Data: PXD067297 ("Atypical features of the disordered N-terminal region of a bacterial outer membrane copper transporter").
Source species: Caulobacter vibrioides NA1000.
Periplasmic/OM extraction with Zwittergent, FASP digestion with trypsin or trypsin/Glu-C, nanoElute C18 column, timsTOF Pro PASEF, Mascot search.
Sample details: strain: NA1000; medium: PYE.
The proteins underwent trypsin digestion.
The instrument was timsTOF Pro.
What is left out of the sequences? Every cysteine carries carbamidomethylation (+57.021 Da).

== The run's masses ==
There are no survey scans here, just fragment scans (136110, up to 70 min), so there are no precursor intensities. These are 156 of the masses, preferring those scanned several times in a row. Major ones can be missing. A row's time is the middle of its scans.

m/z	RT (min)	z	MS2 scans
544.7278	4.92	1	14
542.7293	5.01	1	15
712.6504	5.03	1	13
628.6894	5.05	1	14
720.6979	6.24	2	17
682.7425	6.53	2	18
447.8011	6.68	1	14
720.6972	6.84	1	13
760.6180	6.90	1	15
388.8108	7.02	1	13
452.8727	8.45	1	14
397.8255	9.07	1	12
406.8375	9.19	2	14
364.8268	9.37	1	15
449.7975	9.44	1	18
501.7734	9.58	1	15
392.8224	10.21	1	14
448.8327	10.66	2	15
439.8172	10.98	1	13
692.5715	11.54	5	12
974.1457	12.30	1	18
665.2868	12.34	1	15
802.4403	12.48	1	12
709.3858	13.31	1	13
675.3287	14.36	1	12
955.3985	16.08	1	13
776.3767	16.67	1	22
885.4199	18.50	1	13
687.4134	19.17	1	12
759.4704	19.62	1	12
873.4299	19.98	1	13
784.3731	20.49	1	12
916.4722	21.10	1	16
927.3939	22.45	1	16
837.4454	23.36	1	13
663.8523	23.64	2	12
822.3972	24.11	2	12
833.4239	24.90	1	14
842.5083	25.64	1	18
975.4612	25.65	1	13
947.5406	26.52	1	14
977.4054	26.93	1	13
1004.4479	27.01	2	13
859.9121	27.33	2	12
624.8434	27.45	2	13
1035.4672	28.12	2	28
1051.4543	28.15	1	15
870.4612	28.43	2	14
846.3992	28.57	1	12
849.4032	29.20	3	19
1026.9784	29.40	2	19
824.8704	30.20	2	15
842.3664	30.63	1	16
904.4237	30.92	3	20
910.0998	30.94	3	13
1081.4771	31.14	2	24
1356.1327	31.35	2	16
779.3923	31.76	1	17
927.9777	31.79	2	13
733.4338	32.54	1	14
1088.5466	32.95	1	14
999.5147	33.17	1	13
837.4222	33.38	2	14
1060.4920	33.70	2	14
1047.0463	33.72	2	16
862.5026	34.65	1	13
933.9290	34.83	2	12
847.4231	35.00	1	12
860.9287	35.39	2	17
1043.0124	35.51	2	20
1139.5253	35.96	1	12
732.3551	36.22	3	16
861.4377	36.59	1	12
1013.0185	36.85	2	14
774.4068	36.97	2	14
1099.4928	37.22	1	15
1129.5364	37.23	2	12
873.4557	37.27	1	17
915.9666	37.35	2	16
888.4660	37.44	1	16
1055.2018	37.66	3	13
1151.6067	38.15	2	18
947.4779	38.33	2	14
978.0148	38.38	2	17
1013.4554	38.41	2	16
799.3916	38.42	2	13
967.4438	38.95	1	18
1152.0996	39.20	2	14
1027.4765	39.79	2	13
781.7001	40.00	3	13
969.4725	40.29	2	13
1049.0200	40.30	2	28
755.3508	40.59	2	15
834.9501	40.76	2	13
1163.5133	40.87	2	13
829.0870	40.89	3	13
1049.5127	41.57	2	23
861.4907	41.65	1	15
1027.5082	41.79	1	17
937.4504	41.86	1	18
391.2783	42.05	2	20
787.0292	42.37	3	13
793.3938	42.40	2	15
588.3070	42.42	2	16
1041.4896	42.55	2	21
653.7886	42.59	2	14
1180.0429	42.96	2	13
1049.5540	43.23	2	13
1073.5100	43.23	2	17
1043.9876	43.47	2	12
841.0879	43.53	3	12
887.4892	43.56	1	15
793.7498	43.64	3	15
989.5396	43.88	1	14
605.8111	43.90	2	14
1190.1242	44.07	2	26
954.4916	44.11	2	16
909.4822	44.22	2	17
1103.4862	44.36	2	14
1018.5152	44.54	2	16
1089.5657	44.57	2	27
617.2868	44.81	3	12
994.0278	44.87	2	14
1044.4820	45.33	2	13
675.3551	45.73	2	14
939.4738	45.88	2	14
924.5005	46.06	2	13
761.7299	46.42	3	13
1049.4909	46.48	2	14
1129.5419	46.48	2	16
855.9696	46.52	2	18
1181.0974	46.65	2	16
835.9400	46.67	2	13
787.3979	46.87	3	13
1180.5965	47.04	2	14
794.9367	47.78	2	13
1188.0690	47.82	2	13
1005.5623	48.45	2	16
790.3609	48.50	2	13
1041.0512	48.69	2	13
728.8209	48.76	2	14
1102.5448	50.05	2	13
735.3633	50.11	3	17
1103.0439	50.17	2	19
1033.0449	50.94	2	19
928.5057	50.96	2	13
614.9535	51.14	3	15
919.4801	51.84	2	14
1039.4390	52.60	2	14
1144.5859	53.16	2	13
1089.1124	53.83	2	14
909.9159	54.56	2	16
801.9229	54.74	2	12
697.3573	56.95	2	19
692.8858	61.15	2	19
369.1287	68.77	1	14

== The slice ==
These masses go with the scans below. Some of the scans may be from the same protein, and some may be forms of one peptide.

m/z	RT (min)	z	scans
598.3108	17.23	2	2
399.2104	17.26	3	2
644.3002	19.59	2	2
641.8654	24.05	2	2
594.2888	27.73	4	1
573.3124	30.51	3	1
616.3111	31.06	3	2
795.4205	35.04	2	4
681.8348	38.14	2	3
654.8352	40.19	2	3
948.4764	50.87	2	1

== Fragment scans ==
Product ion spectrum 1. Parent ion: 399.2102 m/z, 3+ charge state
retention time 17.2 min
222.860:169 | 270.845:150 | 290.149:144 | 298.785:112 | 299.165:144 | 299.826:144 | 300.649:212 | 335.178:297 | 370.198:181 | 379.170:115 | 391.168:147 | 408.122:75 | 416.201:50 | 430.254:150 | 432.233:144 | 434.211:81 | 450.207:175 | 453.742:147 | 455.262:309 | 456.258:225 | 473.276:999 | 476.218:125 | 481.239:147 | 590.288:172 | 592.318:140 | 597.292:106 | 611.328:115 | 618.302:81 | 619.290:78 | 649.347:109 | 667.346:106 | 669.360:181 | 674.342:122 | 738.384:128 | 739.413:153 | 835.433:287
Candidates, best first:
- AAFAPAGHPSAAK [90%]
Matched peaks: y5 at 473.276, y5-H2O at 455.262, y9 at 835.433, y10++ at 453.742, b3 at 290.149, y6-H2O at 592.318, y8 at 738.384, int. GHPS at 379.170, y7-H2O at 649.347, y7 at 667.346

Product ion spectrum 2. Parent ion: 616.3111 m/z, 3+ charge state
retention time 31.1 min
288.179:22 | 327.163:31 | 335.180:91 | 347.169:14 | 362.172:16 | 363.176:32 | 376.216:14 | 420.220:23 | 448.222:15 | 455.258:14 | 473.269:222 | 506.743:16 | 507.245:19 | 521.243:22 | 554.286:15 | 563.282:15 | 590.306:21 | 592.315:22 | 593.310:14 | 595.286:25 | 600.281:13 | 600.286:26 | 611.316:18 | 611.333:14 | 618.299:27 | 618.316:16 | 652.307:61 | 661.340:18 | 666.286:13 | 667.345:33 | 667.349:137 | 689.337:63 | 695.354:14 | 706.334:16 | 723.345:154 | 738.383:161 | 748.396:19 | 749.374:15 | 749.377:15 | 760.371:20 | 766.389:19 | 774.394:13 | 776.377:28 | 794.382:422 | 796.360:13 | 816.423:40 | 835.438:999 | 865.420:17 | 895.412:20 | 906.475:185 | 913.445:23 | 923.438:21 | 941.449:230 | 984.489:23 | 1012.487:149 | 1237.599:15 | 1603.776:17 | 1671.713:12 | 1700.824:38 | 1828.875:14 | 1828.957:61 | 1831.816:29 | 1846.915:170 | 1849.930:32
Against scan 1, the neutral mass is about 651.30 Da heavier. Shared peaks include scan 1's y5, y7, y8 and y9. Shifted by that mass: that scan's b3 to 941.449 (b9 here).
Candidates, best first:
- KGDFFGAAFAPAGHPSAAK [99%]
Matched peaks: y9 at 835.438, b8 at 794.382, b9 at 941.449, y5 at 473.269, y10 at 906.475, prec at 1846.915, y8 at 738.383, b7 at 723.345, b10 at 1012.487, y7 at 667.349, b6 at 652.307, b18 at 1700.824, int. PAGH at 363.176, int. PSAA at 327.163, b8-H2O at 776.377, b5 at 595.286, a4 at 420.220, a10 at 984.489, y6-H2O at 592.315, b9-H2O at 923.438, a8 at 766.389, b10++ isotope at 507.245, y14-NH3++ at 618.316, b10++ at 506.743, b7++ at 362.172, b13 at 1237.599, y12-NH3++ at 554.286, b4 at 448.222, y6-NH3 at 593.310, y5-H2O at 455.258, a7 at 695.354, int. FGAA at 347.169, y4 at 376.216

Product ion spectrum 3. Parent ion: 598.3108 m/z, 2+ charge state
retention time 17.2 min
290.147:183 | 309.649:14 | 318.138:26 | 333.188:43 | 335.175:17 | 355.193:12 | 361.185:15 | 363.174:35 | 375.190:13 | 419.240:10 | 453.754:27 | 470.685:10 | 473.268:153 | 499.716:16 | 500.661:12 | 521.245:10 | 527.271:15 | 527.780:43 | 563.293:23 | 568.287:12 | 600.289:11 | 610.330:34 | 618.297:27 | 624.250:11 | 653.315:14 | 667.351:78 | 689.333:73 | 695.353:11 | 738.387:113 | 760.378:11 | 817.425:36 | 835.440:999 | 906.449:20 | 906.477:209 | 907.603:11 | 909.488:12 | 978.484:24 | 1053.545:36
The same neutral mass as scan 1, in a different charge state and at about the same time. Recurring here: scan 1's b3, y5, y7, y8 and y9.
Candidates, best first:
- AAFAPAGHPSAAK [99%]
Matched peaks: y9 at 835.440, y10 at 906.477, b3 at 290.147, y5 at 473.268, y8 at 738.387, y7 at 667.351, y11 at 1053.545, y9-H2O at 817.425, int. PAGH at 363.174, y6 at 610.330, b11 at 978.484, b4 at 361.185, y11++ at 527.271, b7-H2O at 568.287

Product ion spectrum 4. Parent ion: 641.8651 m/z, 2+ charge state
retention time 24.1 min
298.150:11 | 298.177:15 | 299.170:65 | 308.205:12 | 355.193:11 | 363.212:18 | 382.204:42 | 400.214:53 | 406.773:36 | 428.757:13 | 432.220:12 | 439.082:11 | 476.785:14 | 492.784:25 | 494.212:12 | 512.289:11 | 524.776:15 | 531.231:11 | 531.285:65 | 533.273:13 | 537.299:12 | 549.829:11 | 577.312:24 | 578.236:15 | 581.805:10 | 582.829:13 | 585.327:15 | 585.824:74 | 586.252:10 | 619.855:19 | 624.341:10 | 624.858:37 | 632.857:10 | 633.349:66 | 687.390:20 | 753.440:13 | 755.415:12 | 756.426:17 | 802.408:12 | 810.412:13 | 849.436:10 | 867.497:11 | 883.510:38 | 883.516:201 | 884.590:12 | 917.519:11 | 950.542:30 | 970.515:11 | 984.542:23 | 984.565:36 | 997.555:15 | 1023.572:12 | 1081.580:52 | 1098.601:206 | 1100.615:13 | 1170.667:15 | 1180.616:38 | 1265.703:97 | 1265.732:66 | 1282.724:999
Candidates, best first:
- LANTPVRPTWK [99%]
Matched peaks: prec at 1282.724, y9 at 1098.601, y7 at 883.516, prec-NH3++ at 633.349, b3 at 299.170, y4 at 531.285, b4 at 400.214, y9-NH3 at 1081.580, b4-H2O at 382.204, y8 at 984.565, b9 at 950.542, y8++ at 492.784, y5 at 687.390, y10++ at 585.327, int. TPV at 298.177, prec-H2O++ at 632.857

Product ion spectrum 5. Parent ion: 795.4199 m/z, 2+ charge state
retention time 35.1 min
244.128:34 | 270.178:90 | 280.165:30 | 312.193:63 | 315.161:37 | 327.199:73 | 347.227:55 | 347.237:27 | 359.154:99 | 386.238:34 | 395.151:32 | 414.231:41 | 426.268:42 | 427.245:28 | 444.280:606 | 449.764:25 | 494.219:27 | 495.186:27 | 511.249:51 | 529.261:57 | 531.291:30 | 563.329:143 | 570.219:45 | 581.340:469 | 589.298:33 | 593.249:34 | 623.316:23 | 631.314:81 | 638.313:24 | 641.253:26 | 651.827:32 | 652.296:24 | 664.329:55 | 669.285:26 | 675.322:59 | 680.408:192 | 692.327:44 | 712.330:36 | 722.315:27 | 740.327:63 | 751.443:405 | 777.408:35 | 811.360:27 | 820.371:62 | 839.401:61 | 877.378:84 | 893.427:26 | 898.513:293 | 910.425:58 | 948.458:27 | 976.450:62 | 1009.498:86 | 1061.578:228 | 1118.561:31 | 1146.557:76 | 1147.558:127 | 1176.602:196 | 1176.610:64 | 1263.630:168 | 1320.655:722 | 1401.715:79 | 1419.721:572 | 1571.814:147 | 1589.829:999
Candidates, best first:
- GLVGSDYFAVHPTVK [99%]
Matched peaks: prec at 1589.829, y12 at 1320.655, y4 at 444.280, y13 at 1419.721, y5 at 581.340, y7 at 751.443, y8 at 898.513, y9 at 1061.578, y10 at 1176.602, y6 at 680.408, y11 at 1263.630, y5-H2O at 563.329, int. VGSD at 359.154, b3 at 270.178, b10 at 1009.498, y13-H2O at 1401.715, b11 at 1146.557, b4 at 327.199, b9 at 910.425, b6 at 529.261, a7 at 664.329, y3 at 347.227, b6-H2O at 511.249, b7 at 692.327, y4-H2O at 426.268, b5 at 414.231, a5 at 386.238, int. VGS at 244.128, y12-H2O++ at 651.827, a11 at 1118.561, y9++ at 531.291, y8++ at 449.764, y11-H2O++ at 623.316

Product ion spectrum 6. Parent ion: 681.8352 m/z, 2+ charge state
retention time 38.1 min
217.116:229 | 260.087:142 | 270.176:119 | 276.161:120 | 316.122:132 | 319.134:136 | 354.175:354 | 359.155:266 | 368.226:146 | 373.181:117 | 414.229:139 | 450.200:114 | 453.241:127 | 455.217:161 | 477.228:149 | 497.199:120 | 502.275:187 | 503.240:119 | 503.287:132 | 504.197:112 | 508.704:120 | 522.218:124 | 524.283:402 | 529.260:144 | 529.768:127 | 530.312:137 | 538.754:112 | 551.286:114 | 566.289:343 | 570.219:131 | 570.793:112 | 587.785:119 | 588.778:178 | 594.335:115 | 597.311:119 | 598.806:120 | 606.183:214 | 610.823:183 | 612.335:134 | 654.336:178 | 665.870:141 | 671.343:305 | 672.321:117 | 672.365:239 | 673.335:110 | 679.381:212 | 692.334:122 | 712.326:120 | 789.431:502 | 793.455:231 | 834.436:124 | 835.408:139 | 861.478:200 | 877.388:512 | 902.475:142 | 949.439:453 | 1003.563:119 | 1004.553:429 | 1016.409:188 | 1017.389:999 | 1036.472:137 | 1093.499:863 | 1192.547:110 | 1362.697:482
Against scan 5, this peptide measures about 227.17 Da lighter. Recurring here: that scan's b5, b6 and b7. Moved by the same mass: scan 5's y4 to 217.116 (y2 here), y5 to 354.175 (y3 here), y6 to 453.241 (y4 here), y7 to 524.283 (y5 here), y8 to 671.343 (y6 here).
Candidates, best first:
- GLVGSDYFAVHPT [99%]
Matched peaks: y10 at 1093.499, y8 at 949.439, y5 at 524.283, y3 at 354.175, y6 at 671.343, int. VGSD at 359.155, y2 at 217.116, b6 at 529.260, int. GSD at 260.087, b5 at 414.229, y9 at 1036.472, y4 at 453.241, b7 at 692.334, int. DYFA at 497.199, y11-H2O++ at 587.785, prec-NH3++ at 673.335, y11 at 1192.547

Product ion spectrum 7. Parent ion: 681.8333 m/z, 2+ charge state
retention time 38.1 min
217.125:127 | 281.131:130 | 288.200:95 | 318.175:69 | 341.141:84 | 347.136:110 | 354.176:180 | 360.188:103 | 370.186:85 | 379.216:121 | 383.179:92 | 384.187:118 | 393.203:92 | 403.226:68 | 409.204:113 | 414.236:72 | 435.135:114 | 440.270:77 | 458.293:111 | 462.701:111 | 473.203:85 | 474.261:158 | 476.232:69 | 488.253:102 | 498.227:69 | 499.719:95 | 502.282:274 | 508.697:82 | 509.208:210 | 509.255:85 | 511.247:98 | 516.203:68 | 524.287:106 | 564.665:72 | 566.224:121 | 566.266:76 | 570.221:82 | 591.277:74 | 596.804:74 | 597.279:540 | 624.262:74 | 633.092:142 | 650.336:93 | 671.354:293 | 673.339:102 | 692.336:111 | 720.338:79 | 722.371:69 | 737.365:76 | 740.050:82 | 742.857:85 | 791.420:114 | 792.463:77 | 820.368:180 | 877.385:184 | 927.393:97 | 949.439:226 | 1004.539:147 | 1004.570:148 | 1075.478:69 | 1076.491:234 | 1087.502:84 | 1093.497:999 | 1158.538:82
The same precursor as scan 6 and at about the same time. The peaks in common include that scan's b5, b7, y3, y5, y6, y8 and y10.
Candidates, best first:
- GLVGSDYFAVHPT [75%]
- none of these [25%]
Matched peaks: y10 at 1093.497, y6 at 671.354, y8 at 949.439, y3 at 354.176, b7 at 692.336, y5 at 524.287, b6-H2O at 511.247, b5 at 414.236, y10-H2O at 1075.478

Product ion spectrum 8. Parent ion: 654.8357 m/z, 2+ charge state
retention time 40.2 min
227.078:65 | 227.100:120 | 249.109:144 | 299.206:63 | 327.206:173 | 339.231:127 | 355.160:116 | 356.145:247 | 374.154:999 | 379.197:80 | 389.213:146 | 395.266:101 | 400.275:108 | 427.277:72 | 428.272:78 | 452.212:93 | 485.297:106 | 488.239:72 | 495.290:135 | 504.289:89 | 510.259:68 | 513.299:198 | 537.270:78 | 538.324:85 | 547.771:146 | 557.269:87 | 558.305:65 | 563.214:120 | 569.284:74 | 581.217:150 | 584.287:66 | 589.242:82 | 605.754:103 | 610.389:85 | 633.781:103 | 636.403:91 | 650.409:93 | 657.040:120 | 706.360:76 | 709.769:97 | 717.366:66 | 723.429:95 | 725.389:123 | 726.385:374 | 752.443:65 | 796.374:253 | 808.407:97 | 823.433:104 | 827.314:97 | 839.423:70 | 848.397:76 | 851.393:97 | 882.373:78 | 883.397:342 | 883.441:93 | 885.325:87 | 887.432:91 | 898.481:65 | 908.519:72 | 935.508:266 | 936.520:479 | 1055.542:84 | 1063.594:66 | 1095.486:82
Candidates, best first:
- VGIGVSPDPLPEE [85%]
- none of these [15%]
Matched peaks: y3 at 374.154, y8 at 883.397, b10 at 935.508, y7 at 796.374, y3-H2O at 356.145, b6 at 513.299, b4 at 327.206, b6-H2O at 495.290, b8 at 725.389, y5 at 584.287, a4 at 299.206

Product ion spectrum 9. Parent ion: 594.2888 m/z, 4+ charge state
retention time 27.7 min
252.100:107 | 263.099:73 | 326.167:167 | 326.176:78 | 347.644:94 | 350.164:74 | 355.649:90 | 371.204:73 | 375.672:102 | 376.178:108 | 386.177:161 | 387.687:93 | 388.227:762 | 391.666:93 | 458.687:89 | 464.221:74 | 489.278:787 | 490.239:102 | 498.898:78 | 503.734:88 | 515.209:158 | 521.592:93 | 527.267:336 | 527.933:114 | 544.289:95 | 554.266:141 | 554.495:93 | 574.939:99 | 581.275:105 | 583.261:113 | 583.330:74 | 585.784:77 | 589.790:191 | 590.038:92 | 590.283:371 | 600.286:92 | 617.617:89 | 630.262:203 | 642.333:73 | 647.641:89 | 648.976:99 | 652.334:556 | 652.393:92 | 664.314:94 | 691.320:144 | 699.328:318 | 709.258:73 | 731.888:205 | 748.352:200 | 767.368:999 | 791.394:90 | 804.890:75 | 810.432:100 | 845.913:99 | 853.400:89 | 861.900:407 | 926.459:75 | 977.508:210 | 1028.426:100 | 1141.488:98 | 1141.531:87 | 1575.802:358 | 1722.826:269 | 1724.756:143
Candidates, best first:
- TNYHNPADDLKQPIDYTAAAR [90%]
Matched peaks: y7 at 767.368, y5 at 489.278, y4 at 388.227, y6 at 652.334, b15++ at 861.900, int. PIDYT at 590.283, b12++ at 699.328, b15 at 1722.826, y9 at 977.508, b5 at 630.262, prec-H2O++++ at 589.790, y7-NH3++ at 375.672, b9 at 1028.426, b15+++ at 574.939, b10 at 1141.488, y10-H2O++ at 544.289, prec-NH3++++ at 590.038, b6-NH3++ at 355.649, b15-NH3++ at 853.400, b13+++ at 498.898, y4-NH3 at 371.204

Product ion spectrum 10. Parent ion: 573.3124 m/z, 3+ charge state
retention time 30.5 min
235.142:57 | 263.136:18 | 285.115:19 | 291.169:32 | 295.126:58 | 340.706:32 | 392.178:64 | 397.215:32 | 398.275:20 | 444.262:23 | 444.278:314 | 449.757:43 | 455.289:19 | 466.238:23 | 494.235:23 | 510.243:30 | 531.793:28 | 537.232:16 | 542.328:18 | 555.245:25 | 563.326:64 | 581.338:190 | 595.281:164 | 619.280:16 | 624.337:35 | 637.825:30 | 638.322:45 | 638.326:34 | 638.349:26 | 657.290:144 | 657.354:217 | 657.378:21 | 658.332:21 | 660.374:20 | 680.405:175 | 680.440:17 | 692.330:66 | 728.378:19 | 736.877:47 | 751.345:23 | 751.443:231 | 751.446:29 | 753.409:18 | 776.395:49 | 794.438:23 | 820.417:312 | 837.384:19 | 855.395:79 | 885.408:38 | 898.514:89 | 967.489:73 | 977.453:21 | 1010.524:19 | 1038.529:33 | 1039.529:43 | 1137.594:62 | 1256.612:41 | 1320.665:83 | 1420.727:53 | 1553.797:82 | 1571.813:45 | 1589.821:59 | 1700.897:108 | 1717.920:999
Relative to scan 5, this peptide measures about 128.09 Da heavier. The peaks in common include scan 5's y4, y5, y6, y7, y8, y8++ and y12. Moved by the same mass: scan 5's b3 to 398.275 (b4 here), b4 to 455.289 (b5 here), b5 to 542.328 (b6 here), b6 to 657.354 (b7 here), b7 to 820.417 (b8 here).
Candidates, best first:
- KGLVGSDYFAVHPTVK [99%]
Matched peaks: prec at 1717.920, y4 at 444.278, b8 at 820.417, b7 at 657.354, y5 at 581.338, y6 at 680.405, y8 at 898.514, y12 at 1320.665, b15-H2O at 1553.797, b9 at 967.489, y5-H2O at 563.326, b11 at 1137.594, y15 at 1589.821, b14++ at 736.877, b12++ isotope at 638.322, b15 at 1571.813, y8++ at 449.757, b10 isotope at 1039.529, b12++ isotope at 638.326, b10 at 1038.529, y5++ at 291.169, y6++ at 340.706, b12++ at 637.825, y7 at 751.446, b4 at 398.275, b14-NH3++ at 728.378, b5 at 455.289, a10 at 1010.524, b6 at 542.328

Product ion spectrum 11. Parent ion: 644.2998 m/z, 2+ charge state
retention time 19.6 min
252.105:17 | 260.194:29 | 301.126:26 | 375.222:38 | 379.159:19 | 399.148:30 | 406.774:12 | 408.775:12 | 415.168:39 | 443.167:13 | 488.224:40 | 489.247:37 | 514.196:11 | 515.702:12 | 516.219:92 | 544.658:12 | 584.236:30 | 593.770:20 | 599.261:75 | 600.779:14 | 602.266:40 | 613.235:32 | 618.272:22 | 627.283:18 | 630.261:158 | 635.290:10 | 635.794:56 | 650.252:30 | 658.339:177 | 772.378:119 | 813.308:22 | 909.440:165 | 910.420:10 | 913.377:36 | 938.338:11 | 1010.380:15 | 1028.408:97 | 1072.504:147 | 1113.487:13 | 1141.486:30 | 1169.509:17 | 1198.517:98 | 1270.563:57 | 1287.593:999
Relative to scan 9, the neutral mass is about 1086.54 Da lighter. Shared peaks include that scan's b5, b9 and b10.
Candidates, best first:
- TNYHNPADDLK [99%]
Matched peaks: prec at 1287.593, y6 at 658.339, y8 at 909.440, b5 at 630.261, y9 at 1072.504, y7 at 772.378, b9 at 1028.408, b4 at 516.219, a5 at 602.266, a4 at 488.224, int. NYH at 415.168, y3 at 375.222, b8 at 913.377, b5-NH3 at 613.235, b10 at 1141.486, int. PADD at 399.148, y2 at 260.194, int. YH at 301.126, y10++ at 593.770, b3 at 379.159, y10-NH3 at 1169.509, a10 at 1113.487, prec-H2O++ at 635.290

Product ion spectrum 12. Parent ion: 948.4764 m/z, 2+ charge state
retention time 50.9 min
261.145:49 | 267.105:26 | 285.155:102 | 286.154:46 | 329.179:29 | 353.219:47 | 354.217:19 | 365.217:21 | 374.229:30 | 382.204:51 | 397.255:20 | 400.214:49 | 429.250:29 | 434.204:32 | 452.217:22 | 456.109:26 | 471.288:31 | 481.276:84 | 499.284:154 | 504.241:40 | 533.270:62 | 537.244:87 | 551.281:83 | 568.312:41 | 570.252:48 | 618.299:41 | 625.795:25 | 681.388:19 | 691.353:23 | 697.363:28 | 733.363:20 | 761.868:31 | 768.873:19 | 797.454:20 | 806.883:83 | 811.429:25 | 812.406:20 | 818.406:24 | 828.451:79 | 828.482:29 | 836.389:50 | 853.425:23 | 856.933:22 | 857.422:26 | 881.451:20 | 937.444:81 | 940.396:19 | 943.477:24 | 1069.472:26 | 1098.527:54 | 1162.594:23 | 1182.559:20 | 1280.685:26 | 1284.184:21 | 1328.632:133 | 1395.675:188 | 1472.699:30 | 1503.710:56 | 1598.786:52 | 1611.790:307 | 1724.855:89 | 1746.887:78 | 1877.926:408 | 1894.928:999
Candidates, best first:
- QGVPSVFLMTGFQNGGEK [85%]
- none of these [15%]
Matched peaks: y15 at 1611.790, y12 at 1328.632, b3 at 285.155, b6-NH3 at 551.281, y9 at 937.444, b8 at 828.451, b4 at 382.204, y8 at 836.389, b6 at 568.312, y5 at 504.241, int. TGFQ at 434.204, b7-H2O at 697.363, b8-NH3 at 811.429, b5-NH3 at 452.217

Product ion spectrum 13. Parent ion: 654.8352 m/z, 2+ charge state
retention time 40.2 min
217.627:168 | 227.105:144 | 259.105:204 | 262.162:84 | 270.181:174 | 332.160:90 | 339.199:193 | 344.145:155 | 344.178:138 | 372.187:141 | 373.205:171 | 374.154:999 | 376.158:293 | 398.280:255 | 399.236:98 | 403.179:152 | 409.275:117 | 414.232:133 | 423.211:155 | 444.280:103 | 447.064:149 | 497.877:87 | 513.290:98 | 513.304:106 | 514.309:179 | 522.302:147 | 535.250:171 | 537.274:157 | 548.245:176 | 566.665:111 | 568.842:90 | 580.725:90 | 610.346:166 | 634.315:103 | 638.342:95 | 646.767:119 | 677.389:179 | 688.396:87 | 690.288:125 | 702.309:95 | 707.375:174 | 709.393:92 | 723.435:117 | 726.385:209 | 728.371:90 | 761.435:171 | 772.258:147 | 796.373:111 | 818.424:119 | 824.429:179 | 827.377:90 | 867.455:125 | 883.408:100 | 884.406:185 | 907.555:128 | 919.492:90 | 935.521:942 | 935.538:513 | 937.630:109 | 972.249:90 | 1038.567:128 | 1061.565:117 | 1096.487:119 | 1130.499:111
The same precursor as scan 8 and at about the same time. The peaks in common include that scan's b6, b10, y3, y7 and y8.
Candidates, best first:
- VGIGVSPDPLPEE [80%]
- none of these [20%]
Matched peaks: y3 at 374.154, b10 at 935.521, b3 at 270.181, b8-H2O at 707.375, y7 at 796.373, b6 at 513.304, y8 at 883.408

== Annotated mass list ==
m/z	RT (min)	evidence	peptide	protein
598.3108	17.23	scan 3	AAFAPAGHPSAAK	Aminopeptidase (A0A0H3CBT6)
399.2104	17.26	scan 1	AAFAPAGHPSAAK	Aminopeptidase (A0A0H3CBT6)
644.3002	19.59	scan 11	TNYHNPADDLK	Aminopeptidase (A0A0H3CBT6)
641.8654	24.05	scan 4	LANTPVRPTWK	Aminopeptidase (A0A0H3CBT6)
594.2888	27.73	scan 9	TNYHNPADDLKQPIDYTAAAR	Aminopeptidase (A0A0H3CBT6)
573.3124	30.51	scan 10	KGLVGSDYFAVHPTVK	Aminopeptidase (A0A0H3CBT6)
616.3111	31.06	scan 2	KGDFFGAAFAPAGHPSAAK	Aminopeptidase (A0A0H3CBT6)
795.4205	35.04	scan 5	GLVGSDYFAVHPTVK	Aminopeptidase (A0A0H3CBT6)
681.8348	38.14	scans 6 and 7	GLVGSDYFAVHPT	Aminopeptidase (A0A0H3CBT6)
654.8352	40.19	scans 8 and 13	VGIGVSPDPLPEE	Aminopeptidase (A0A0H3CBT6)
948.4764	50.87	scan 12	QGVPSVFLMTGFQNGGEK	Aminopeptidase (A0A0H3CBT6)

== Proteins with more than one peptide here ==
- Scans 1, 2, 3, 4, 5, 6, 8, 9, 10, 11 and 12: 10 peptides of Aminopeptidase (CCNA_02933, A0A0H3CBT6). These scans cover residues 401-416, 459-471, 485-502, 510-530 and 542-571 of its 571 residues. Scans 7 and 13 may belong here too.